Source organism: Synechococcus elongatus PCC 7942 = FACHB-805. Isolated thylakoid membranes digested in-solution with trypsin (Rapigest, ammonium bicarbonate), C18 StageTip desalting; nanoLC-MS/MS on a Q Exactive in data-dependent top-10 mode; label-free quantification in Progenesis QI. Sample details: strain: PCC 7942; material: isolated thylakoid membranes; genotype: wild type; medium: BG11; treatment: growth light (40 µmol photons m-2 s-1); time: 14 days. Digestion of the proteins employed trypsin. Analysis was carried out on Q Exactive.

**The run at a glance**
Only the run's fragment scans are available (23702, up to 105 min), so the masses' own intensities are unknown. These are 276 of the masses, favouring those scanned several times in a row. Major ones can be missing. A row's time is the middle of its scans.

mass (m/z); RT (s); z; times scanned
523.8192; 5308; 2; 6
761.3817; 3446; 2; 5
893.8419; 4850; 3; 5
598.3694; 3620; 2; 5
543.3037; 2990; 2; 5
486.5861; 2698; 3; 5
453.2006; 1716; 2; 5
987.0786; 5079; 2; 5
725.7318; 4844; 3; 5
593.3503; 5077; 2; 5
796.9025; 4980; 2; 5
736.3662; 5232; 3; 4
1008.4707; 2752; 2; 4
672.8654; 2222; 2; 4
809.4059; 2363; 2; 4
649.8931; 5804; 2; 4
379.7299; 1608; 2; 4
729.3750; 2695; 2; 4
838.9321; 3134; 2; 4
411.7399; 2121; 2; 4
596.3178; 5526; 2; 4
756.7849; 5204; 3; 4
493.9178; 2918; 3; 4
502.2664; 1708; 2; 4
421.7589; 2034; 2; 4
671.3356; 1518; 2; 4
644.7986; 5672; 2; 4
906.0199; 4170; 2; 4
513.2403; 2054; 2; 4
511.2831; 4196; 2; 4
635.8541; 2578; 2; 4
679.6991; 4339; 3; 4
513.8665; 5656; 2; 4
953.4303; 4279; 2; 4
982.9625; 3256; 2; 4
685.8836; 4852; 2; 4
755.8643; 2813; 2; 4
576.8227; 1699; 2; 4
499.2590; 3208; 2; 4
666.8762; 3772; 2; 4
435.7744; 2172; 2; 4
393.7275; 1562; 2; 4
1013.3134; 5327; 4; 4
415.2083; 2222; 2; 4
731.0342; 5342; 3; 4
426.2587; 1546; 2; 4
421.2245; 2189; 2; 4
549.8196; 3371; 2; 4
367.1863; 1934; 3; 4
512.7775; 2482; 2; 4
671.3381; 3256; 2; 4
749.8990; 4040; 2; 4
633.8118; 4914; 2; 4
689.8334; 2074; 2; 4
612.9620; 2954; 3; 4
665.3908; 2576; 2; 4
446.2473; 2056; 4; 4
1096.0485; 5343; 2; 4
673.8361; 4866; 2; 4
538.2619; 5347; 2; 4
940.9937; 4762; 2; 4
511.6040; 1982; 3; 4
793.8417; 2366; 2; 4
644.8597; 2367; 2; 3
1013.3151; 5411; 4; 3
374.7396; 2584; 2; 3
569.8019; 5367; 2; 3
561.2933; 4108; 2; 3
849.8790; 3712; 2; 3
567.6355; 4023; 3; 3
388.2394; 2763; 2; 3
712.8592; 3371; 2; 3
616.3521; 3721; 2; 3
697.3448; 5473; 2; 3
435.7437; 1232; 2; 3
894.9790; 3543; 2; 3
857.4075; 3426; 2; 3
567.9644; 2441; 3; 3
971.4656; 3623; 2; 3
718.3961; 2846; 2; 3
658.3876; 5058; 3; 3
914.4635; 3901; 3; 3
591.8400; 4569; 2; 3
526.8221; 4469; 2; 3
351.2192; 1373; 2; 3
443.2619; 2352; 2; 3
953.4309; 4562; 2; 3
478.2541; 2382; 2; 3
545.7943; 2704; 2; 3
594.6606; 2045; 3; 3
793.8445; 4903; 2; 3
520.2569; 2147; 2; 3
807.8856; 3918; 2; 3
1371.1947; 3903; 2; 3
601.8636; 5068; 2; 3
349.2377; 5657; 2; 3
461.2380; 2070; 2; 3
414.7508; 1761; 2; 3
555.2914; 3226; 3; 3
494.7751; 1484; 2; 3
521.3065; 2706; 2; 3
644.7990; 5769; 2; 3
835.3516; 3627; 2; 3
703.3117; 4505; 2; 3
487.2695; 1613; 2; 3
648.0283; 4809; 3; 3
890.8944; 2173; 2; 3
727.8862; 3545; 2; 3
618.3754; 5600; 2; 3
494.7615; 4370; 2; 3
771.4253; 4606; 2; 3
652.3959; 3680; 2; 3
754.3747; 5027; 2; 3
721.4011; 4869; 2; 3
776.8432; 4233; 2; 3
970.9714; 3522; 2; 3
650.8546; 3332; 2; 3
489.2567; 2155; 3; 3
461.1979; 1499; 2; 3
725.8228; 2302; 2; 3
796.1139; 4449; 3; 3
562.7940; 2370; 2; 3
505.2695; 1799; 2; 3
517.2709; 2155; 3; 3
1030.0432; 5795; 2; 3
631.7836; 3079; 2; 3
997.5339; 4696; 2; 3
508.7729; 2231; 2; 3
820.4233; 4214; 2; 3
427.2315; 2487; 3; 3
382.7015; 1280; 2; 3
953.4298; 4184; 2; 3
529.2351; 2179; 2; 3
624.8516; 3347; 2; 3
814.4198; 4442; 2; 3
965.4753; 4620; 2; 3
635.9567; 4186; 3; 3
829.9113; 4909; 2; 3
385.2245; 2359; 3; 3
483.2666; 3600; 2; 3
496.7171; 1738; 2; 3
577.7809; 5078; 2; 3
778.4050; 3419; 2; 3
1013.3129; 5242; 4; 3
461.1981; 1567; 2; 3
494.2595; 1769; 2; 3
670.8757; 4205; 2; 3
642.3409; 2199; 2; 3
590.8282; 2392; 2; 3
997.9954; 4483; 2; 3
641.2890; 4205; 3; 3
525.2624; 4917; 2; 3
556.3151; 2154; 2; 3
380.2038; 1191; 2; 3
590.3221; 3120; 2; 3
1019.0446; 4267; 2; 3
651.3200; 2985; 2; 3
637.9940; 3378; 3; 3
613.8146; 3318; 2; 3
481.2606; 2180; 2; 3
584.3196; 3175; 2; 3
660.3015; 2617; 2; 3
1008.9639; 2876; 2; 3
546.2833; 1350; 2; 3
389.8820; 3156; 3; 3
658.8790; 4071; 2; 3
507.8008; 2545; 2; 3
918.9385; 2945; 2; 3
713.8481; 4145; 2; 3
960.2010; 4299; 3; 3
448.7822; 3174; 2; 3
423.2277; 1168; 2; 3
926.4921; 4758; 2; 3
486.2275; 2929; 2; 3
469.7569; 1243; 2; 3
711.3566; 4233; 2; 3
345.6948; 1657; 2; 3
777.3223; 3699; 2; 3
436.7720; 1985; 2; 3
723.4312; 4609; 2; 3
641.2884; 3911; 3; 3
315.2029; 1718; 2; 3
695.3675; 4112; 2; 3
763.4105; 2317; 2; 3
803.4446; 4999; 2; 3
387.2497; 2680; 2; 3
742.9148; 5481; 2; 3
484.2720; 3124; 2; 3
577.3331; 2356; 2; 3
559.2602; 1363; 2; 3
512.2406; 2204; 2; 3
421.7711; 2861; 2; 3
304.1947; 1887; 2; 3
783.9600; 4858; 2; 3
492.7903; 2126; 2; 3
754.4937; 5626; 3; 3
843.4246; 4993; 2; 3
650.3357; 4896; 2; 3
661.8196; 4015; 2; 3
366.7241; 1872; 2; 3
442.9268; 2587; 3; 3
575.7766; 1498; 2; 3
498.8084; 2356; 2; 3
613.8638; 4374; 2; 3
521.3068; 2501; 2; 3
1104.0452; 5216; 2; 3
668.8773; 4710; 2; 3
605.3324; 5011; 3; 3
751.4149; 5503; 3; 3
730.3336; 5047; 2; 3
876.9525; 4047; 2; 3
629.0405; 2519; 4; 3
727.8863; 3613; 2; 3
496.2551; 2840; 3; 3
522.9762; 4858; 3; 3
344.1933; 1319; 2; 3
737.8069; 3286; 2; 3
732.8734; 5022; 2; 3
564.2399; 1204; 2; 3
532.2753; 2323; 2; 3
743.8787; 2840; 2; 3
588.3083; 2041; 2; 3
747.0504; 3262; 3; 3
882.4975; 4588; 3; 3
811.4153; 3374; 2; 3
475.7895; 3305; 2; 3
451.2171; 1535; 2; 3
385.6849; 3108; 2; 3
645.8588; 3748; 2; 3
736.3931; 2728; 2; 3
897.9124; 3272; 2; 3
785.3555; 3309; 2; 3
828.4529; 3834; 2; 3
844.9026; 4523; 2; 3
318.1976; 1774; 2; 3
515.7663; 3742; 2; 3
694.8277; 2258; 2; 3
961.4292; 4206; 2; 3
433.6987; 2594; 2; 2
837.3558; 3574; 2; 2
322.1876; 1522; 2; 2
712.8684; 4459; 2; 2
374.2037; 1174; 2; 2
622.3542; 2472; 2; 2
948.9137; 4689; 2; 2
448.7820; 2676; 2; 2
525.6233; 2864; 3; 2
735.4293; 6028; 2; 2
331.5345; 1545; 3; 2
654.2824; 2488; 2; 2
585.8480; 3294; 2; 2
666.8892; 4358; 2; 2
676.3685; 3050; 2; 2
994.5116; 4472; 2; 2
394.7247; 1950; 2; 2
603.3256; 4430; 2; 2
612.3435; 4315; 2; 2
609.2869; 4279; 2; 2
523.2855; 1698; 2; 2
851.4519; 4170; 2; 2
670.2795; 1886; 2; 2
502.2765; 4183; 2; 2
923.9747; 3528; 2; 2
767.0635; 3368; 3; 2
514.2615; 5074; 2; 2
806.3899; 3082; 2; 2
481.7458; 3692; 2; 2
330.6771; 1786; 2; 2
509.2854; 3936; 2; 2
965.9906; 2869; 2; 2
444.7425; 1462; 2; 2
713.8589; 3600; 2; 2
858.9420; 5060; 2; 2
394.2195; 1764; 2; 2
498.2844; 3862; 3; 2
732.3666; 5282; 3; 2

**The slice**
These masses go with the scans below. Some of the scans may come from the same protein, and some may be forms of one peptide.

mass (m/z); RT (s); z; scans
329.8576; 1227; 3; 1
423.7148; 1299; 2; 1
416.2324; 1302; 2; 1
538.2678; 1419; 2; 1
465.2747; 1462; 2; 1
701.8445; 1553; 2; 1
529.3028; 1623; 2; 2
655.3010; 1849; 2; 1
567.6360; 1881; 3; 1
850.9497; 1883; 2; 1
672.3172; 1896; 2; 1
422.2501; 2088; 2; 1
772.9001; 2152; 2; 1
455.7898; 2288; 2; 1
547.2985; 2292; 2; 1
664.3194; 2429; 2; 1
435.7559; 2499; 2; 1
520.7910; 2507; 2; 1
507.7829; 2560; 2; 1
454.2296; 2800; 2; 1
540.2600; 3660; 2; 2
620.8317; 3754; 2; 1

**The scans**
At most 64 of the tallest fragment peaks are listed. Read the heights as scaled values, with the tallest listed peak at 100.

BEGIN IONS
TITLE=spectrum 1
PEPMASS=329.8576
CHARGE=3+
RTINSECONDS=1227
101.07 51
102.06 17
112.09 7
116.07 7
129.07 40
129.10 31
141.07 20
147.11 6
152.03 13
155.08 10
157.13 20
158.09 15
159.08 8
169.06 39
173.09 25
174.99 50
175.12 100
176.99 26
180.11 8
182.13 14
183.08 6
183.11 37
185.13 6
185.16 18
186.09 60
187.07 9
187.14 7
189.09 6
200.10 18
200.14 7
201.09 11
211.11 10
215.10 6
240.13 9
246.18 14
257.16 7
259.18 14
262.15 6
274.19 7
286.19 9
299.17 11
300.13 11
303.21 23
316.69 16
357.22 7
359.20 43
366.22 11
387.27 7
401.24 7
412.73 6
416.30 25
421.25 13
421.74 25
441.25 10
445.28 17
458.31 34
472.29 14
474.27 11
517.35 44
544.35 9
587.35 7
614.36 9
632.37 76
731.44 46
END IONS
Fragment ions: 175.12 -> y1 +R; 303.21 -> y2 +K; 416.30 -> y3 +L; 517.35 -> y4 +T; 259.18 -> y4++; 632.37 -> y5 +D; 316.69 -> y5++; 731.44 -> y6 +V; 366.22 -> y6++; 129.07 -> b2 +AG; 158.09 -> y1-NH3; 286.19 -> y2-NH3; 200.14 -> y3-NH3++; 614.36 -> y5-H2O; 357.22 -> y6-H2O++; 421.25 -> y7-H2O++; 421.74 -> y7-NH3++; 101.07 -> a2; 186.09 -> internal-GQ; 215.10 -> internal-VD; 112.09 -> immonium R-NH3
Putative IDs: {"AGQVDTLKR": "99%"}

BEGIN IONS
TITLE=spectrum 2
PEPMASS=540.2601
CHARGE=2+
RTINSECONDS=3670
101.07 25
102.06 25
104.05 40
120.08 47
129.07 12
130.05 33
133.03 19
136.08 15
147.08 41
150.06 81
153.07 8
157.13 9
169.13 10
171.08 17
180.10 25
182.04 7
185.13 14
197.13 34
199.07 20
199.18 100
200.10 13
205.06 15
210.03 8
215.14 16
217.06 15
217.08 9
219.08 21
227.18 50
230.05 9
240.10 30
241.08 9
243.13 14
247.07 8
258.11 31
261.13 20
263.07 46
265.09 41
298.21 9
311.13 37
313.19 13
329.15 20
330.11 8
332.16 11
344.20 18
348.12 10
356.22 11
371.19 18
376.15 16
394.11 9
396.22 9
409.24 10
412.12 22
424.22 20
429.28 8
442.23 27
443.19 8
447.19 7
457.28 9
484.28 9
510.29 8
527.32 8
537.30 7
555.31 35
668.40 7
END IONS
Fragment ions: 150.06 -> y1 +M; 265.09 -> y2 +D; 412.12 -> y3 +M[Oxidation]; 227.18 -> b2 +IL; 356.22 -> b3 +E; 484.28 -> b4 +Q; 555.31 -> b5 +A; 668.40 -> b6 +L; 247.07 -> y2-H2O; 348.12 -> y3-CH4SO; 394.11 -> y3-H2O; 537.30 -> b5-H2O; 199.18 -> a2; 527.32 -> a5; 311.13 -> internal-EQA-H2O; 313.19 -> internal-QAL; 329.15 -> internal-EQA; 332.16 -> internal-ALM[Oxidation]; 371.19 -> internal-LEQ; 376.15 -> internal-LM[Oxidation]D; 442.23 -> internal-LEQA; 447.19 -> internal-ALM[Oxidation]D; 101.07 -> immonium Q; 102.06 -> immonium E; 104.05 -> immonium M
Putative IDs: {"ILEQALM[Oxidation]DM": "99%"}

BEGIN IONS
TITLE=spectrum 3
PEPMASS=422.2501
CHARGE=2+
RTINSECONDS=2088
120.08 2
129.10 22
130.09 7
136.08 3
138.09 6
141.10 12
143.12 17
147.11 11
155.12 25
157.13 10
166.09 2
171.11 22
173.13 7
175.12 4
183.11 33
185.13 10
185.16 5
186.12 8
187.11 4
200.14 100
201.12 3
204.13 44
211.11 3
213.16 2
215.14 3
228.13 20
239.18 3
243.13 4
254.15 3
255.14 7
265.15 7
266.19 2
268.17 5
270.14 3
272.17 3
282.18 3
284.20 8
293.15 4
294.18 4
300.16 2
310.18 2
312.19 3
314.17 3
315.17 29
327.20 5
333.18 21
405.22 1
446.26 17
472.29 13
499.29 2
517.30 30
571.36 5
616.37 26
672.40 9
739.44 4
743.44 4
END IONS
Fragment ions: 147.11 -> y1 +K; 204.13 -> y2 +G; 333.18 -> y3 +E; 446.26 -> y4 +L; 517.30 -> y5 +A; 616.37 -> y6 +V; 228.13 -> b2 +NL; 327.20 -> b3 +V; 129.10 -> y1-H2O; 130.09 -> y1-NH3; 186.12 -> y2-H2O; 187.11 -> y2-NH3; 315.17 -> y3-H2O; 499.29 -> y5-H2O; 211.11 -> b2-NH3; 310.18 -> b3-NH3; 200.14 -> a2; 157.13 -> internal-AL-CO; 185.13 -> internal-AL; 185.16 -> internal-LV-CO; 213.16 -> internal-LV; 215.14 -> internal-LE-CO; 243.13 -> internal-LE; 284.20 -> internal-LVA; 300.16 -> internal-LEG; 314.17 -> internal-ALE
Putative IDs: {"NLVALEGK": "99%"}
Probably co-isolated: VATVSLPR, 2+, precursor 421.76. Ions: 171.11 -> b2; 175.12 -> y1; 272.17 -> y2; 472.29 -> y4; 571.36 -> y5; 672.40 -> y6; 743.44 -> y7

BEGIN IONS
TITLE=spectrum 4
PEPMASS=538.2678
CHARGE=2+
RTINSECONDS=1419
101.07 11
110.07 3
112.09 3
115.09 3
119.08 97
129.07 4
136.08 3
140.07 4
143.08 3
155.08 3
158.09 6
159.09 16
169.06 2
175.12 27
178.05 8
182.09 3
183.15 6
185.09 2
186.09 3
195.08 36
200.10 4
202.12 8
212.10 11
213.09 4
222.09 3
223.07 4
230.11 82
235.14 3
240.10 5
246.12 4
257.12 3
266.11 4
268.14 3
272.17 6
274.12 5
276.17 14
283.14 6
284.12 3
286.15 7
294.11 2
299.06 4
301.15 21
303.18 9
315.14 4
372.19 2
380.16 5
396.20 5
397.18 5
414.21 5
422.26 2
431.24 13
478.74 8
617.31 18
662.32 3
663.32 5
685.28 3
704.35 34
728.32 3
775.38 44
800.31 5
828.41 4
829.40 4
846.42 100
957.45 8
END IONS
Fragment ions: 175.12 -> y1 +R; 303.18 -> y2 +Q; 431.24 -> y3 +Q; 617.31 -> y4 +W; 704.35 -> y5 +S; 775.38 -> y6 +A; 846.42 -> y7 +A; 230.11 -> b2 +TQ; 301.15 -> b3 +A; 372.19 -> b4 +A; 158.09 -> y1-NH3; 286.15 -> y2-NH3; 414.21 -> y3-NH3; 828.41 -> y7-H2O; 829.40 -> y7-NH3; 957.45 -> y8-NH3; 478.74 -> y8-H2O++; 212.10 -> b2-H2O; 213.09 -> b2-NH3; 283.14 -> b3-H2O; 284.12 -> b3-NH3; 202.12 -> a2; 115.09 -> internal-AA-CO; 143.08 -> internal-AA; 200.10 -> internal-QA; 246.12 -> internal-SW-CO; 257.12 -> internal-QQ; 274.12 -> internal-SW; 315.14 -> internal-WQ; 101.07 -> immonium Q; 112.09 -> immonium R-NH3; 159.09 -> immonium W
Putative IDs: {"TQAASWQQR": "99%"}

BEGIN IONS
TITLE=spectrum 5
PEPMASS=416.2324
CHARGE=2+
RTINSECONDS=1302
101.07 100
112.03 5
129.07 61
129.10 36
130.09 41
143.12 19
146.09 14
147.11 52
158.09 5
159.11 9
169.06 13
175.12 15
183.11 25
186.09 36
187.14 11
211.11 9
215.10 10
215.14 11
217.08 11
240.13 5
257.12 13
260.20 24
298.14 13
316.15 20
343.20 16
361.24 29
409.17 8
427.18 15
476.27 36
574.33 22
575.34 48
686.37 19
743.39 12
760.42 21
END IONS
Relative to scan 1, the neutral mass is about 156.10 Da lighter. The peaks in common include that scan's b2. Moved by the same mass: that scan's y2 to 147.11 (y1 here), y3 to 260.20 (y2 here), y4 to 361.24 (y3 here), y5 to 476.27 (y4 here), y6 to 575.34 (y5 here).
Fragment ions: 147.11 -> y1 +K; 260.20 -> y2 +L; 361.24 -> y3 +T; 476.27 -> y4 +D; 575.34 -> y5 +V; 760.42 -> y7 +GQ; 129.07 -> b2 +AG; 257.12 -> b3 +Q; 129.10 -> y1-H2O; 130.09 -> y1-NH3; 686.37 -> y6-NH3; 343.20 -> y6-H2O++; 743.39 -> y7-NH3; 101.07 -> a2; 158.09 -> internal-GQ-CO; 186.09 -> internal-GQ; 187.14 -> internal-TL-CO; 215.10 -> internal-VD; 215.14 -> internal-TL; 217.08 -> internal-DT; 298.14 -> internal-VDT-H2O; 316.15 -> internal-VDT
Putative IDs: {"AGQVDTLK": "99%"}

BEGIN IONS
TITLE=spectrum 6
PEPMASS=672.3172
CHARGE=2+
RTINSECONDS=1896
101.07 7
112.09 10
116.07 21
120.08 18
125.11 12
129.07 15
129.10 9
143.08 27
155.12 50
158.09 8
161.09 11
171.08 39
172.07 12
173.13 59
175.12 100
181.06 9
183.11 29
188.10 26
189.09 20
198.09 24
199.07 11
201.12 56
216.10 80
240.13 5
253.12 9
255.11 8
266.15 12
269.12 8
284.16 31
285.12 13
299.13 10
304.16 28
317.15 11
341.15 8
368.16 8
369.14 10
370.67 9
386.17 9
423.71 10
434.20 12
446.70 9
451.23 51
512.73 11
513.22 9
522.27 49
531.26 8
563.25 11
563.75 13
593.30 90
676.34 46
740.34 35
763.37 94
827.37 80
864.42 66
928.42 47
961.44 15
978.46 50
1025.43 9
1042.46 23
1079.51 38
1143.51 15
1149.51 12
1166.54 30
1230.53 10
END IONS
Fragment ions: 175.12 -> y1 +R; 304.16 -> y2 +E; 451.23 -> y3 +F; 522.27 -> y4 +A; 593.30 -> y5 +A; 740.34 -> y6 +M[Oxidation]; 370.67 -> y6++; 827.37 -> y7 +S; 928.42 -> y8 +T; 1042.46 -> y9 +N; 1143.51 -> y10 +T; 1230.53 -> y11 +S; 201.12 -> b2 +LS; 158.09 -> y1-NH3; 434.20 -> y3-NH3; 676.34 -> y6-CH4SO; 763.37 -> y7-CH4SO; 864.42 -> y8-CH4SO; 978.46 -> y9-CH4SO; 1025.43 -> y9-NH3; 512.73 -> y9-H2O++; 513.22 -> y9-NH3++; 1079.51 -> y10-CH4SO; 563.25 -> y10-H2O++; 1166.54 -> y11-CH4SO; 183.11 -> b2-H2O; 284.16 -> b3-H2O; 173.13 -> a2; 143.08 -> internal-AA; 161.09 -> internal-ST-CO; 171.08 -> internal-ST-H2O; 188.10 -> internal-TN-CO; 189.09 -> internal-ST; 198.09 -> internal-TN-H2O; 216.10 -> internal-TN; 299.13 -> internal-TNT-H2O; 317.15 -> internal-TNT; 112.09 -> immonium R-NH3; 120.08 -> immonium F; 563.75 -> y10-H2O++ 13C
Putative IDs: {"LSTNTSM[Oxidation]AAFER": "99%"}

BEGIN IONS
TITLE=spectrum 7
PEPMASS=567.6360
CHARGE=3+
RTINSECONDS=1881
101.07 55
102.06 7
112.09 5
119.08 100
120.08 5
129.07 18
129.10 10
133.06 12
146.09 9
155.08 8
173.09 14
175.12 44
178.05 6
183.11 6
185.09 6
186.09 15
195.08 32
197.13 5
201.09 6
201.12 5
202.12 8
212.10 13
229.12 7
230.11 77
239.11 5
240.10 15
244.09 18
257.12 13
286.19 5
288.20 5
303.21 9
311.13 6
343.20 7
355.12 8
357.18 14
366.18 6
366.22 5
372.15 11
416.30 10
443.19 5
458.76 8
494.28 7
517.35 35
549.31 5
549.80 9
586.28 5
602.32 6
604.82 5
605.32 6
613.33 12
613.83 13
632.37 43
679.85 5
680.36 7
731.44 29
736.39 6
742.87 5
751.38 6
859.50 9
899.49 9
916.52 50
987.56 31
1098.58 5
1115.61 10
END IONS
Against scan 1, this peptide measures about 713.34 Da heavier. Shared peaks include scan 1's y1, y2, y3, y4, y5, y6 and y6++.
Fragment ions: 175.12 -> y1 +R; 303.21 -> y2 +K; 416.30 -> y3 +L; 517.35 -> y4 +T; 632.37 -> y5 +D; 731.44 -> y6 +V; 366.22 -> y6++; 859.50 -> y7 +Q; 916.52 -> y8 +G; 458.76 -> y8++; 987.56 -> y9 +A; 494.28 -> y9++; 1115.61 -> y10 +Q; 679.85 -> y12++ +DQ; 736.39 -> y13++ +L; 230.11 -> b2 +TQ; 343.20 -> b3 +L; 586.28 -> b5 +DQ; 286.19 -> y2-NH3; 899.49 -> y8-NH3; 1098.58 -> y10-NH3; 549.31 -> y10-H2O++; 549.80 -> y10-NH3++; 613.33 -> y11-H2O++; 613.83 -> y11-NH3++; 212.10 -> b2-H2O; 202.12 -> a2; 129.07 -> internal-AG; 186.09 -> internal-GQ; 201.12 -> internal-LD-CO; 229.12 -> internal-LD; 244.09 -> internal-DQ; 257.12 -> internal-QQ; 357.18 -> internal-QLD; 372.15 -> internal-DQQ; 443.19 -> internal-DQQA; 101.07 -> immonium Q; 112.09 -> immonium R-NH3; 680.36 -> y12++ 13C
Putative IDs: {"TQLDQQAGQVDTLKR": "99%"}

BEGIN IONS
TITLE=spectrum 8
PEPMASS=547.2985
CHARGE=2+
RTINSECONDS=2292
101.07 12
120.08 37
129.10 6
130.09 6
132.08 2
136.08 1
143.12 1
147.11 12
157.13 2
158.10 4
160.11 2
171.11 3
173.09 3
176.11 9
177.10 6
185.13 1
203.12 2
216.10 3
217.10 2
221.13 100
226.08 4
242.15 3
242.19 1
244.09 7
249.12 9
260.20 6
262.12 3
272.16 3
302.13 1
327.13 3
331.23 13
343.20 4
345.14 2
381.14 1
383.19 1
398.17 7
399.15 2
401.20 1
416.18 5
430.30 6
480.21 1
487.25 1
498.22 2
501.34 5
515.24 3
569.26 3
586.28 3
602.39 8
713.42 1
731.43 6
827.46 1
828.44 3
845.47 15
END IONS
Fragment ions: 147.11 -> y1 +K; 260.20 -> y2 +L; 331.23 -> y3 +A; 430.30 -> y4 +V; 501.34 -> y5 +A; 602.39 -> y6 +T; 731.43 -> y7 +E; 845.47 -> y8 +N; 249.12 -> b2 +TF; 129.10 -> y1-H2O; 130.09 -> y1-NH3; 242.19 -> y2-H2O; 713.42 -> y7-H2O; 827.46 -> y8-H2O; 828.44 -> y8-NH3; 221.13 -> a2; 143.12 -> internal-AV-CO; 157.13 -> internal-AL-CO; 171.11 -> internal-AV; 173.09 -> internal-TA; 185.13 -> internal-AL; 216.10 -> internal-NE-CO; 226.08 -> internal-NE-H2O; 242.15 -> internal-AVA; 244.09 -> internal-NE; 262.12 -> internal-FN; 272.16 -> internal-TAV; 302.13 -> internal-ETA; 327.13 -> internal-NET-H2O; 343.20 -> internal-TAVA; 345.14 -> internal-NET; 401.20 -> internal-ETAV; 416.18 -> internal-NETA; 120.08 -> immonium F
Putative IDs: {"TFNETAVALK": "99%"}

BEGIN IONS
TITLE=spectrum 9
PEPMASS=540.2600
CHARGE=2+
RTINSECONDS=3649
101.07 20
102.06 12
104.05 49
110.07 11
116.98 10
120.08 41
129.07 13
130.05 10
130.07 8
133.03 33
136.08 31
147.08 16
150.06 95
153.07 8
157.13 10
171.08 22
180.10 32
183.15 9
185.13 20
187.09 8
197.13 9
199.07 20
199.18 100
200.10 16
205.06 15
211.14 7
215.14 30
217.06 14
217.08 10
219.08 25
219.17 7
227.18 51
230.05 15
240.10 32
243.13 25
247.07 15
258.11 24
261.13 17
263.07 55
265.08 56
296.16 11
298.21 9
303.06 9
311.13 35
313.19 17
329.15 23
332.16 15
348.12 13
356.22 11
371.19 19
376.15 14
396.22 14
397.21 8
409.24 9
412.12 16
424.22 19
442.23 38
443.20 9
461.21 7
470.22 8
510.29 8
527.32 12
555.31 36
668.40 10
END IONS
The same precursor as scan 2 and at about the same time. Recurring here: that scan's b2, b3, b5, b6, y1, y2 and y3.
Fragment ions: 150.06 -> y1 +M; 265.08 -> y2 +D; 412.12 -> y3 +M[Oxidation]; 227.18 -> b2 +IL; 356.22 -> b3 +E; 555.31 -> b5 +QA; 668.40 -> b6 +L; 247.07 -> y2-H2O; 348.12 -> y3-CH4SO; 461.21 -> y4-CH4SO; 199.18 -> a2; 527.32 -> a5; 311.13 -> internal-EQA-H2O; 313.19 -> internal-QAL; 329.15 -> internal-EQA; 332.16 -> internal-ALM[Oxidation]; 371.19 -> internal-LEQ; 376.15 -> internal-LM[Oxidation]D; 442.23 -> internal-LEQA; 101.07 -> immonium Q; 102.06 -> immonium E; 104.05 -> immonium M
Putative IDs: {"ILEQALM[Oxidation]DM": "99%"}

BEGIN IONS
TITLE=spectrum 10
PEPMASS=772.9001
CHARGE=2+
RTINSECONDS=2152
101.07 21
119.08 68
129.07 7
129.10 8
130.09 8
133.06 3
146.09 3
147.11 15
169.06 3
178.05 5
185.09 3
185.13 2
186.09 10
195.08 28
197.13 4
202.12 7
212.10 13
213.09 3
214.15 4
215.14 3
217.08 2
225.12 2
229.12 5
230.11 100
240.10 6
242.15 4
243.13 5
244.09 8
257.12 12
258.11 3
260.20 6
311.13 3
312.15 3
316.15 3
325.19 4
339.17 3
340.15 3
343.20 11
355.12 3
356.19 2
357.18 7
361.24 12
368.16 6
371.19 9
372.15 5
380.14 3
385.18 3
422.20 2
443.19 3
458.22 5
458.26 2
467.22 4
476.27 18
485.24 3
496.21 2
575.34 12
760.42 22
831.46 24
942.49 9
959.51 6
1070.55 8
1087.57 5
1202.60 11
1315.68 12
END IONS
Against scan 7, this peptide measures about 156.10 Da lighter. The peaks in common include scan 7's b2 and b3. Shifted by that mass: that scan's y2 to 147.11 (y1 here), y3 to 260.20 (y2 here), y4 to 361.24 (y3 here), y5 to 476.27 (y4 here), y6 to 575.34 (y5 here).
Fragment ions: 147.11 -> y1 +K; 260.20 -> y2 +L; 361.24 -> y3 +T; 476.27 -> y4 +D; 575.34 -> y5 +V; 760.42 -> y7 +GQ; 831.46 -> y8 +A; 959.51 -> y9 +Q; 1087.57 -> y10 +Q; 1202.60 -> y11 +D; 1315.68 -> y12 +L; 230.11 -> b2 +TQ; 343.20 -> b3 +L; 458.22 -> b4 +D; 129.10 -> y1-H2O; 130.09 -> y1-NH3; 458.26 -> y4-H2O; 942.49 -> y9-NH3; 1070.55 -> y10-NH3; 212.10 -> b2-H2O; 213.09 -> b2-NH3; 325.19 -> b3-H2O; 202.12 -> a2; 129.07 -> internal-AG; 186.09 -> internal-GQ; 197.13 -> internal-TL-H2O; 214.15 -> internal-QL-CO; 215.14 -> internal-TL; 217.08 -> internal-DT; 229.12 -> internal-LD; 242.15 -> internal-QL; 244.09 -> internal-DQ; 257.12 -> internal-QQ; 316.15 -> internal-VDT; 356.19 -> internal-AGQV; 357.18 -> internal-QLD; 372.15 -> internal-DQQ; 385.18 -> internal-QQAG; 443.19 -> internal-DQQA; 485.24 -> internal-QLDQ; 101.07 -> immonium Q
Putative IDs: {"TQLDQQAGQVDTLK": "99%"}

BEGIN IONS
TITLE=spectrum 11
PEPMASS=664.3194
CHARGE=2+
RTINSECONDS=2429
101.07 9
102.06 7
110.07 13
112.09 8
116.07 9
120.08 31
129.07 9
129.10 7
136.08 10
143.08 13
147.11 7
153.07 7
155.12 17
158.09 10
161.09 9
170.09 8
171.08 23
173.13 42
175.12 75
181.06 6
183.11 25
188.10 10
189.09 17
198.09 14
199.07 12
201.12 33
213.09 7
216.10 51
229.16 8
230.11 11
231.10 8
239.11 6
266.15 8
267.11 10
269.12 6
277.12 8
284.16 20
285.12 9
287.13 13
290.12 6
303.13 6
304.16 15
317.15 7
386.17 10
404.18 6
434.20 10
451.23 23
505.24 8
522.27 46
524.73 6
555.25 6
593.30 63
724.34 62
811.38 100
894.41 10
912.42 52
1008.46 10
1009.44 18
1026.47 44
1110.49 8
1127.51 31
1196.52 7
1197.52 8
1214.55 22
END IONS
Against scan 6, the neutral mass is about 16.00 Da lighter. Shared peaks include that scan's b2, y1, y2, y3, y4 and y5. Moved by the same mass: that scan's y6 to 724.34, y7 to 811.38, y8 to 912.42, y9 to 1026.47, y10 to 1127.51.
Fragment ions: 175.12 -> y1 +R; 304.16 -> y2 +E; 451.23 -> y3 +F; 522.27 -> y4 +A; 593.30 -> y5 +A; 724.34 -> y6 +M; 811.38 -> y7 +S; 912.42 -> y8 +T; 1026.47 -> y9 +N; 1127.51 -> y10 +T; 1214.55 -> y11 +S; 201.12 -> b2 +LS; 158.09 -> y1-NH3; 287.13 -> y2-NH3; 434.20 -> y3-NH3; 505.24 -> y4-NH3; 894.41 -> y8-H2O; 1008.46 -> y9-H2O; 1009.44 -> y9-NH3; 1110.49 -> y10-NH3; 555.25 -> y10-H2O++; 1197.52 -> y11-NH3; 183.11 -> b2-H2O; 284.16 -> b3-H2O; 173.13 -> a2; 143.08 -> internal-AA; 161.09 -> internal-ST-CO; 171.08 -> internal-ST-H2O; 188.10 -> internal-TN-CO; 189.09 -> internal-ST; 198.09 -> internal-TN-H2O; 216.10 -> internal-TN; 277.12 -> internal-FE; 285.12 -> internal-STN-H2O; 290.12 -> internal-SMA; 303.13 -> internal-STN; 317.15 -> internal-TNT; 404.18 -> internal-STNT; 102.06 -> immonium E; 112.09 -> immonium R-NH3; 120.08 -> immonium F
Putative IDs: {"LSTNTSMAAFER": "99%"}

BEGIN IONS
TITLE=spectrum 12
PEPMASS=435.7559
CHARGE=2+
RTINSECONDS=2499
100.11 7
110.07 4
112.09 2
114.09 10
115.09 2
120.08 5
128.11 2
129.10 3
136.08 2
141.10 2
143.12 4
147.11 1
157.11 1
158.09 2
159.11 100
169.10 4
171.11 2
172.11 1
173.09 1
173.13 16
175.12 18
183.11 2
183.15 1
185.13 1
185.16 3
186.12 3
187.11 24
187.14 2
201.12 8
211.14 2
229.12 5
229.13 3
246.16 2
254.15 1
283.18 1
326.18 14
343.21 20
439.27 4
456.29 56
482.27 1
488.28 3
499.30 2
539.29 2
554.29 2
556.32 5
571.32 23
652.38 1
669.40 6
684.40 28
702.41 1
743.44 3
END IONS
Fragment ions: 175.12 -> y1 +R; 246.16 -> y2 +A; 343.21 -> y3 +P; 456.29 -> y4 +L; 571.32 -> y5 +D; 684.40 -> y6 +L; 187.11 -> b2 +SV; 157.11 -> y1-H2O; 158.09 -> y1-NH3; 229.13 -> y2-NH3; 326.18 -> y3-NH3; 439.27 -> y4-NH3; 554.29 -> y5-NH3; 169.10 -> b2-H2O; 159.11 -> a2; 183.15 -> internal-LP-CO; 201.12 -> internal-LD-CO; 211.14 -> internal-LP; 229.12 -> internal-LD; 112.09 -> immonium R-NH3
Putative IDs: {"SVLDLPAR": "99%"}

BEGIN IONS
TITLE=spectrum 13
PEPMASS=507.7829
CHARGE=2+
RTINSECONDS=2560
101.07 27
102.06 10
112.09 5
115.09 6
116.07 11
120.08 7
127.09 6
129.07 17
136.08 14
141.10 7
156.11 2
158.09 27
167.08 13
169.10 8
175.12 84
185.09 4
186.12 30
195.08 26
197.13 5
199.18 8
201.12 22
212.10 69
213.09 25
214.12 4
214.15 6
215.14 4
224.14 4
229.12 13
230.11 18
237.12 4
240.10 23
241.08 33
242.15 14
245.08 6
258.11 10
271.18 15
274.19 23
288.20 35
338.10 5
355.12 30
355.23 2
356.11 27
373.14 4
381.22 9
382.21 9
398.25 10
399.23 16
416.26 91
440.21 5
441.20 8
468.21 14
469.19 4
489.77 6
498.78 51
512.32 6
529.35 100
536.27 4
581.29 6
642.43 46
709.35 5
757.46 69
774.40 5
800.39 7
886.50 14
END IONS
Fragment ions: 175.12 -> y1 +R; 288.20 -> y2 +L; 416.26 -> y3 +Q; 529.35 -> y4 +I; 642.43 -> y5 +L; 757.46 -> y6 +D; 886.50 -> y7 +E; 258.11 -> b2 +QE; 373.14 -> b3 +D; 158.09 -> y1-NH3; 271.18 -> y2-NH3; 398.25 -> y3-H2O; 399.23 -> y3-NH3; 512.32 -> y4-NH3; 240.10 -> b2-H2O; 241.08 -> b2-NH3; 355.12 -> b3-H2O; 356.11 -> b3-NH3; 468.21 -> b4-H2O; 469.19 -> b4-NH3; 581.29 -> b5-H2O; 709.35 -> b6-H2O; 101.07 -> a1; 230.11 -> a2; 498.78 -> precursor-H2O++; 201.12 -> internal-DL-CO; 214.15 -> internal-IQ-CO; 229.12 -> internal-DL; 242.15 -> internal-IQ; 245.08 -> internal-ED; 355.23 -> internal-LIQ; 102.06 -> immonium E; 112.09 -> immonium R-NH3
Putative IDs: {"QEDLIQLR": "99%"}

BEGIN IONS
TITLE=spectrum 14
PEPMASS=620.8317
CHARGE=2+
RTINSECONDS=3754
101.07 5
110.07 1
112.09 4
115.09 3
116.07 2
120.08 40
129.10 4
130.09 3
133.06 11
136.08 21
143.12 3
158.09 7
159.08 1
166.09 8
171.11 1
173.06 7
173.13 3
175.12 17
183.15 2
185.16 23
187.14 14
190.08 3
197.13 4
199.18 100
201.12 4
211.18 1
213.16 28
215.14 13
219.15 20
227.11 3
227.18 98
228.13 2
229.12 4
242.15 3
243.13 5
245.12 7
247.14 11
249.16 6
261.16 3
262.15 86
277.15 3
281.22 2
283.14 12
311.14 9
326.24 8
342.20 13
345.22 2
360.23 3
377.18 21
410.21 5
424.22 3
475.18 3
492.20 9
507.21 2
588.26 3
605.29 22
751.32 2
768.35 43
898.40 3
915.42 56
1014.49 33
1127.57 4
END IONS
Fragment ions: 175.12 -> y1 +R; 262.15 -> y2 +S; 377.18 -> y3 +D; 492.20 -> y4 +D; 605.29 -> y5 +L; 768.35 -> y6 +Y; 915.42 -> y7 +F; 1014.49 -> y8 +V; 1127.57 -> y9 +L; 227.18 -> b2 +LL; 326.24 -> b3 +V; 158.09 -> y1-NH3; 245.12 -> y2-NH3; 475.18 -> y4-NH3; 588.26 -> y5-NH3; 751.32 -> y6-NH3; 898.40 -> y7-NH3; 199.18 -> a2; 185.16 -> internal-LV-CO; 201.12 -> internal-LD-CO; 213.16 -> internal-LV; 219.15 -> internal-VF-CO; 229.12 -> internal-LD; 247.14 -> internal-VF; 249.16 -> internal-YL-CO; 277.15 -> internal-YL; 283.14 -> internal-FY-CO; 311.14 -> internal-FY; 360.23 -> internal-LVF; 410.21 -> internal-VFY; 424.22 -> internal-FYL; 507.21 -> internal-YLDD; 112.09 -> immonium R-NH3; 120.08 -> immonium F; 136.08 -> immonium Y
Putative IDs: {"LLVFYLDDSR": "99%"}

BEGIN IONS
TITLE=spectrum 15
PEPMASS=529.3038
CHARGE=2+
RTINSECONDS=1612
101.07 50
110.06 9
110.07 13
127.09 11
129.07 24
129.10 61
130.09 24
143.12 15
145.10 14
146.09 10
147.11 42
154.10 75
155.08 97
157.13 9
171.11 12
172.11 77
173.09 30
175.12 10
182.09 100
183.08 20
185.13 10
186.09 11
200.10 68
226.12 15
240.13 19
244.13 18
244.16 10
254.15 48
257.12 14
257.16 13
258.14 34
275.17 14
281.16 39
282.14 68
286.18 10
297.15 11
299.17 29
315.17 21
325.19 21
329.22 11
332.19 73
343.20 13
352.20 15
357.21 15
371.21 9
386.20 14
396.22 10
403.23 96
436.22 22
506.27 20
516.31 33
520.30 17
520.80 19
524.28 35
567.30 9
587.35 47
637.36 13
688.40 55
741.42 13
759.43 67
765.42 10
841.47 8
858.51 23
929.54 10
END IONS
Fragment ions: 147.11 -> y1 +K; 275.17 -> y2 +Q; 332.19 -> y3 +G; 403.23 -> y4 +A; 516.31 -> y5 +I; 587.35 -> y6 +A; 688.40 -> y7 +T; 759.43 -> y8 +A; 858.51 -> y9 +V; 929.54 -> y10 +A; 200.10 -> b2 +QA; 299.17 -> b3 +V; 129.10 -> y1-H2O; 130.09 -> y1-NH3; 257.16 -> y2-H2O; 258.14 -> y2-NH3; 315.17 -> y3-NH3; 386.20 -> y4-NH3; 741.42 -> y8-H2O; 371.21 -> y8-H2O++; 841.47 -> y9-NH3; 182.09 -> b2-H2O; 183.08 -> b2-NH3; 281.16 -> b3-H2O; 282.14 -> b3-NH3; 352.20 -> b4-H2O; 524.28 -> b6-H2O; 637.36 -> b7-H2O; 765.42 -> b9-H2O; 101.07 -> a1; 172.11 -> a2; 520.30 -> precursor-H2O++; 129.07 -> internal-AG; 143.12 -> internal-AV-CO; 145.10 -> internal-AT-CO; 155.08 -> internal-AT-H2O; 157.13 -> internal-AI-CO; 171.11 -> internal-AV; 173.09 -> internal-AT; 185.13 -> internal-AI; 186.09 -> internal-GQ; 226.12 -> internal-ATA-H2O; 244.13 -> internal-ATA; 257.12 -> internal-AGQ; 286.18 -> internal-TAI; 343.20 -> internal-AVAT; 357.21 -> internal-ATAI; 520.80 -> precursor-H2O++ 13C
Putative IDs: {"QAVATAIAGQK": "99%"}

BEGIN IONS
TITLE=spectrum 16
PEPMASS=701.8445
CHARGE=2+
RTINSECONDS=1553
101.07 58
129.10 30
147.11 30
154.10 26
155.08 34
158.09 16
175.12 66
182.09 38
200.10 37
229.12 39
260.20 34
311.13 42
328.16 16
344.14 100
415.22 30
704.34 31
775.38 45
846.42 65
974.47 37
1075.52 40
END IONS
Against scan 4, the neutral mass is about 327.15 Da heavier. Recurring here: scan 4's y1, y5, y6 and y7.
Fragment ions: 175.12 -> y1 +R; 704.34 -> y5; 775.38 -> y6 +A; 846.42 -> y7 +A; 974.47 -> y8 +Q; 1075.52 -> y9 +T; 200.10 -> b2 +QA; 328.16 -> b3 +Q; 158.09 -> y1-NH3; 182.09 -> b2-H2O; 311.13 -> b3-NH3; 101.07 -> a1
Putative IDs: {"QAQTQAASWQQR": "99%"}

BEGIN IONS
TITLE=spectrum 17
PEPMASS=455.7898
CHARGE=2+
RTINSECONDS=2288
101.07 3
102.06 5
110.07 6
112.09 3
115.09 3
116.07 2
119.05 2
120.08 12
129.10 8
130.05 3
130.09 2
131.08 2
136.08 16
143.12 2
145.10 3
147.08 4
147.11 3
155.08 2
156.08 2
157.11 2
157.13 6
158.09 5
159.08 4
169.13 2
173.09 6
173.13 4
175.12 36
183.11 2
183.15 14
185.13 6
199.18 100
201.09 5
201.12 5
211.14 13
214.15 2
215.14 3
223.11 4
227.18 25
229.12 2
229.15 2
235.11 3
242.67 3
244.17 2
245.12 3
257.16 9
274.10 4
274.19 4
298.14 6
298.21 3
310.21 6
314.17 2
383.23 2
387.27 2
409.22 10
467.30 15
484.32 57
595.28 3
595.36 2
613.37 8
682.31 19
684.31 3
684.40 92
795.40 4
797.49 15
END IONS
Fragment ions: 175.12 -> y1 +R; 274.19 -> y2 +V; 387.27 -> y3 +I; 484.32 -> y4 +P; 242.67 -> y4++; 613.37 -> y5 +E; 684.40 -> y6 +A; 797.49 -> y7 +I; 227.18 -> b2 +II; 298.21 -> b3 +A; 157.11 -> y1-H2O; 158.09 -> y1-NH3; 257.16 -> y2-NH3; 467.30 -> y4-NH3; 595.36 -> y5-H2O; 199.18 -> a2; 157.13 -> internal-IA-CO; 173.09 -> internal-AE-CO; 183.15 -> internal-PI-CO; 185.13 -> internal-IA; 201.09 -> internal-AE; 211.14 -> internal-PI; 298.14 -> internal-AEP; 310.21 -> internal-PIV; 314.17 -> internal-IAE; 102.06 -> immonium E; 112.09 -> immonium R-NH3
Putative IDs: {"IIAEPIVR": "99%"}

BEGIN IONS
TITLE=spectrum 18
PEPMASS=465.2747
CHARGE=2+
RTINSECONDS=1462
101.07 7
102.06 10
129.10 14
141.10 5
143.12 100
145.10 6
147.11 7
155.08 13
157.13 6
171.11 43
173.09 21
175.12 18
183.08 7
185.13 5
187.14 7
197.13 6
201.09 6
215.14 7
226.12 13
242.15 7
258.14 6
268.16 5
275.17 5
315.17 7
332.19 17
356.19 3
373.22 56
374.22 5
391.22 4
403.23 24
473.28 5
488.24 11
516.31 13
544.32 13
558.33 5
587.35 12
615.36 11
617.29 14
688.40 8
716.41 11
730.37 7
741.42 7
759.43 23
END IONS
Compared with scan 15, this peptide measures about 128.06 Da lighter. Recurring here: scan 15's y1, y2, y3, y4, y5, y6, y7 and y8. Moved by the same mass: scan 15's b3 to 171.11 (b2 here).
Fragment ions: 147.11 -> y1 +K; 275.17 -> y2 +Q; 332.19 -> y3 +G; 403.23 -> y4 +A; 516.31 -> y5 +I; 587.35 -> y6 +A; 688.40 -> y7 +T; 759.43 -> y8 +A; 171.11 -> b2 +AV; 242.15 -> b3 +A; 129.10 -> y1-H2O; 258.14 -> y2-NH3; 315.17 -> y3-NH3; 741.42 -> y8-H2O; 143.12 -> a2; 145.10 -> internal-AT-CO; 155.08 -> internal-AT-H2O; 157.13 -> internal-AI-CO; 173.09 -> internal-AT; 185.13 -> internal-AI; 101.07 -> immonium Q
Putative IDs: {"AVATAIAGQK": "99%"}

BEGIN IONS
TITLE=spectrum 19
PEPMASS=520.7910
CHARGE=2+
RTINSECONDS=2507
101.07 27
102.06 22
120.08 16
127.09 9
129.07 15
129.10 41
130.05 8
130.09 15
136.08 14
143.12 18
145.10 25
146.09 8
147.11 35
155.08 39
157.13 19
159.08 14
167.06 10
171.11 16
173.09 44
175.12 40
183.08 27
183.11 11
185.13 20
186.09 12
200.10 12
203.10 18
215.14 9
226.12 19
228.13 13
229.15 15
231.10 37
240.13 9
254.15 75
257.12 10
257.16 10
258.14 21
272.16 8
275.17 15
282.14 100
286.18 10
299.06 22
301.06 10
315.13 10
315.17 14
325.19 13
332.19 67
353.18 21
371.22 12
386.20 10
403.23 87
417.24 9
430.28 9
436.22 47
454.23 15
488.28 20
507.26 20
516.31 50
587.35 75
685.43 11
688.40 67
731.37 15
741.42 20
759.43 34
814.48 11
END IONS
Compared with scan 15, this peptide measures about 17.03 Da lighter. The peaks in common include scan 15's y1, y2, y3, y4, y5, y6, y7 and y8. Shifted by that mass: that scan's b2 to 183.08, b3 to 282.14.
Fragment ions: 147.11 -> y1 +K; 275.17 -> y2 +Q; 332.19 -> y3 +G; 403.23 -> y4 +A; 516.31 -> y5 +I; 587.35 -> y6 +A; 688.40 -> y7 +T; 759.43 -> y8 +A; 183.08 -> b2 +[Gln->pyro-Glu]-QA; 282.14 -> b3 +V; 353.18 -> b4 +A; 454.23 -> b5 +T; 129.10 -> y1-H2O; 130.09 -> y1-NH3; 257.16 -> y2-H2O; 258.14 -> y2-NH3; 315.17 -> y3-NH3; 386.20 -> y4-NH3; 741.42 -> y8-H2O; 371.22 -> y8-H2O++; 436.22 -> b5-H2O; 507.26 -> b6-H2O; 155.08 -> a2; 254.15 -> a3; 325.19 -> a4; 129.07 -> internal-AG; 143.12 -> internal-AV-CO; 145.10 -> internal-AT-CO; 157.13 -> internal-AI-CO; 171.11 -> internal-AV; 173.09 -> internal-AT; 185.13 -> internal-AI; 186.09 -> internal-GQ; 257.12 -> internal-AGQ; 272.16 -> internal-VAT; 286.18 -> internal-TAI; 101.07 -> immonium Q
Putative IDs: {"[Gln->pyro-Glu]-QAVATAIAGQK": "99%"}

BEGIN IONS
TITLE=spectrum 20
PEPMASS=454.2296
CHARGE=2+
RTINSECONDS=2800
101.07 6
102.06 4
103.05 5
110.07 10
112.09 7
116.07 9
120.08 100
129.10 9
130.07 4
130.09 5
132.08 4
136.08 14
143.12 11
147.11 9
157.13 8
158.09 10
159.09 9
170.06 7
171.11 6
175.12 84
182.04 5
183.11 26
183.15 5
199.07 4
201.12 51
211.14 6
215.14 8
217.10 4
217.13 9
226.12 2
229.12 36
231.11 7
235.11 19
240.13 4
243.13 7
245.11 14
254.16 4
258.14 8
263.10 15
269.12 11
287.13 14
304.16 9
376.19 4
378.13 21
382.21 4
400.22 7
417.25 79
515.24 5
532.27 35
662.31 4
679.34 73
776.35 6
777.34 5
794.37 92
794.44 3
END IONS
Fragment ions: 175.12 -> y1 +R; 304.16 -> y2 +E; 417.25 -> y3 +L; 532.27 -> y4 +D; 679.34 -> y5 +F; 794.37 -> y6 +D; 229.12 -> b2 +ID; 376.19 -> b3 +F; 158.09 -> y1-NH3; 287.13 -> y2-NH3; 400.22 -> y3-NH3; 515.24 -> y4-NH3; 662.31 -> y5-NH3; 776.35 -> y6-H2O; 777.34 -> y6-NH3; 201.12 -> a2; 215.14 -> internal-LE-CO; 235.11 -> internal-DF-CO; 243.13 -> internal-LE; 263.10 -> internal-DF; 378.13 -> internal-DFD; 102.06 -> immonium E; 112.09 -> immonium R-NH3; 120.08 -> immonium F
Putative IDs: {"IDFDLER": "99%"}

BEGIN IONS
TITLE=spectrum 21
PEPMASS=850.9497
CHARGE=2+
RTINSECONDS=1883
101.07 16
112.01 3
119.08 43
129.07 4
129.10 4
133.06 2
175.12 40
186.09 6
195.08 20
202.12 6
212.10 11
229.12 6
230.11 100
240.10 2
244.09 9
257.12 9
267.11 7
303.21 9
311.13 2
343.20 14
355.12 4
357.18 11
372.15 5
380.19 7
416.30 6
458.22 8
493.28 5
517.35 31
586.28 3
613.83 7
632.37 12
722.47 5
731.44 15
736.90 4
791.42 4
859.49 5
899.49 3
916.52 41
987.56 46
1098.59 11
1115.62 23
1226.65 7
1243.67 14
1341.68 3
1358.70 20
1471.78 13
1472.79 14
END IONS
Same neutral mass as scan 7, in a different charge state and at about the same time. Recurring here: that scan's y3, y4, y5, y6, y7, y8, y9 and y10.
Fragment ions: 175.12 -> y1 +R; 303.21 -> y2 +K; 416.30 -> y3 +L; 517.35 -> y4 +T; 632.37 -> y5 +D; 731.44 -> y6 +V; 859.49 -> y7 +Q; 916.52 -> y8 +G; 987.56 -> y9 +A; 1115.62 -> y10 +Q; 1243.67 -> y11 +Q; 1358.70 -> y12 +D; 1471.78 -> y13 +L; 230.11 -> b2 +TQ; 343.20 -> b3 +L; 458.22 -> b4 +D; 586.28 -> b5 +Q; 899.49 -> y8-NH3; 1098.59 -> y10-NH3; 1226.65 -> y11-NH3; 613.83 -> y11-NH3++; 1341.68 -> y12-NH3; 791.42 -> y14-H2O++; 212.10 -> b2-H2O; 202.12 -> a2; 129.07 -> internal-AG; 186.09 -> internal-GQ; 229.12 -> internal-LD; 244.09 -> internal-DQ; 257.12 -> internal-QQ; 357.18 -> internal-QLD; 372.15 -> internal-DQQ; 101.07 -> immonium Q; 1472.79 -> y13 13C
Putative IDs: {"TQLDQQAGQVDTLKR": "99%"}

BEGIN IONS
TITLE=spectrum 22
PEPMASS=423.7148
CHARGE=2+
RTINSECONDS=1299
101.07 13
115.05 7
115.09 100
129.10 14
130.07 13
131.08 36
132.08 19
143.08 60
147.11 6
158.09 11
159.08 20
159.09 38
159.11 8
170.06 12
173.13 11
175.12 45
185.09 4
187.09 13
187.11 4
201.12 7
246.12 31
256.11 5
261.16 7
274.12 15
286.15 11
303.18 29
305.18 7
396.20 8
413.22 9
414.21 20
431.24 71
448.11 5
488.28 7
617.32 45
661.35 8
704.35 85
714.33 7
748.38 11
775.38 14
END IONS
Compared with scan 4, the neutral mass is about 229.11 Da lighter. Recurring here: scan 4's y1, y2, y3, y4, y5 and y6. Moved by the same mass: scan 4's b4 to 143.08 (b2 here).
Fragment ions: 175.12 -> y1 +R; 303.18 -> y2 +Q; 431.24 -> y3 +Q; 617.32 -> y4 +W; 704.35 -> y5 +S; 775.38 -> y6 +A; 143.08 -> b2 +AA; 158.09 -> y1-NH3; 286.15 -> y2-NH3; 413.22 -> y3-H2O; 414.21 -> y3-NH3; 115.09 -> a2; 131.08 -> internal-AS-CO; 159.08 -> internal-AS; 246.12 -> internal-SW-CO; 256.11 -> internal-SW-H2O; 274.12 -> internal-SW; 101.07 -> immonium Q; 159.09 -> immonium W
Putative IDs: {"AASWQQR": "99%"}

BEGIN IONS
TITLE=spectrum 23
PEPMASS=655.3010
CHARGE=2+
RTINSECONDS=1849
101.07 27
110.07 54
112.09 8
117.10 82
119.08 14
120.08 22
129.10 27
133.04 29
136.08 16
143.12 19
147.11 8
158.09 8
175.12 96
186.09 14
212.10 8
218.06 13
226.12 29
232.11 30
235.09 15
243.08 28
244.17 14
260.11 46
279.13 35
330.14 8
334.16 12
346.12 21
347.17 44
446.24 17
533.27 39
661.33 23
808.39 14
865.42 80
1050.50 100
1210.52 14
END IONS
Fragment ions: 175.12 -> y1 +R; 347.17 -> y3 +GD; 446.24 -> y4 +V; 533.27 -> y5 +S; 661.33 -> y6 +Q; 808.39 -> y7 +F; 865.42 -> y8 +G; 1050.50 -> y10 +GQ; 1210.52 -> y11 +C[Carbamidomethyl]; 260.11 -> b2 +VC[Carbamidomethyl]; 158.09 -> y1-NH3; 330.14 -> y3-NH3; 232.11 -> a2; 186.09 -> internal-GQ; 218.06 -> internal-C[Carbamidomethyl]G; 346.12 -> internal-C[Carbamidomethyl]GQ; 101.07 -> immonium Q; 112.09 -> immonium R-NH3; 120.08 -> immonium F; 133.04 -> immonium C(cam)
Putative IDs: {"VC[Carbamidomethyl]GQGFQSVGDR": "99%"}

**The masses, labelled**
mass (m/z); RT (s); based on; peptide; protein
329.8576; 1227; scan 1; AGQVDTLKR; Membrane-associated 30 kD protein-like (Q31Q43)
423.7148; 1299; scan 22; AASWQQR; Membrane-associated 30 kD protein-like (Q31Q43)
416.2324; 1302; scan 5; AGQVDTLK; Membrane-associated 30 kD protein-like (Q31Q43)
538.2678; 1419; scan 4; TQAASWQQR; Membrane-associated 30 kD protein-like (Q31Q43)
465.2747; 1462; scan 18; AVATAIAGQK; Membrane-associated 30 kD protein-like (Q31Q43)
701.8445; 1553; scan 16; QAQTQAASWQQR; Membrane-associated 30 kD protein-like (Q31Q43)
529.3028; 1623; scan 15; QAVATAIAGQK; Membrane-associated 30 kD protein-like (Q31Q43)
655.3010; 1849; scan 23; VC[Carbamidomethyl]GQGFQSVGDR; purL
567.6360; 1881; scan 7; TQLDQQAGQVDTLKR; Membrane-associated 30 kD protein-like (Q31Q43)
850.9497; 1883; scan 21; TQLDQQAGQVDTLKR; Membrane-associated 30 kD protein-like (Q31Q43)
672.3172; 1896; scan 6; LSTNTSM[Oxidation]AAFER; Membrane-associated 30 kD protein-like (Q31Q43)
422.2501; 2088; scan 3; NLVALEGK; Membrane-associated 30 kD protein-like (Q31Q43)
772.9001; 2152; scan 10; TQLDQQAGQVDTLK; Membrane-associated 30 kD protein-like (Q31Q43)
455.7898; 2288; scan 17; IIAEPIVR; purL
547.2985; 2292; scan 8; TFNETAVALK; Membrane-associated 30 kD protein-like (Q31Q43)
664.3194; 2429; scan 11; LSTNTSMAAFER; Membrane-associated 30 kD protein-like (Q31Q43)
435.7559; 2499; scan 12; SVLDLPAR; Thioredoxin domain-containing protein (Q31K50)
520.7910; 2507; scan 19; [Gln->pyro-Glu]-QAVATAIAGQK; Membrane-associated 30 kD protein-like (Q31Q43)
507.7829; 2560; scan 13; QEDLIQLR; Membrane-associated 30 kD protein-like (Q31Q43)
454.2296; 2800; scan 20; IDFDLER; purL
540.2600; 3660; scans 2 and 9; ILEQALM[Oxidation]DM; Membrane-associated 30 kD protein-like (Q31Q43)
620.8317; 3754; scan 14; LLVFYLDDSR; Thioredoxin domain-containing protein (Q31K50)

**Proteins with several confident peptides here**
- Scans 1, 2, 3, 4, 5, 6, 7, 8, 9, 10, 11, 13, 15, 16, 18, 19, 21 and 22: 14 peptides of Membrane-associated 30 kD protein-like (Synpcc7942_0794, Q31Q43). These scans cover residues 28-55, 63-74, 96-128 and 159-170 of its 257 residues.
- Scans 12 and 14: 2 peptides of Thioredoxin domain-containing protein (Synpcc7942_2539, Q31K50). These scans cover residues 65-74 and 154-161 of its 181 residues.
- Scans 17, 20 and 23: 3 peptides of Phosphoribosylformylglycinamidine synthase subunit PurL (purL, Q55041). These scans cover residues 347-354, 589-600 and 637-643 of its 777 residues.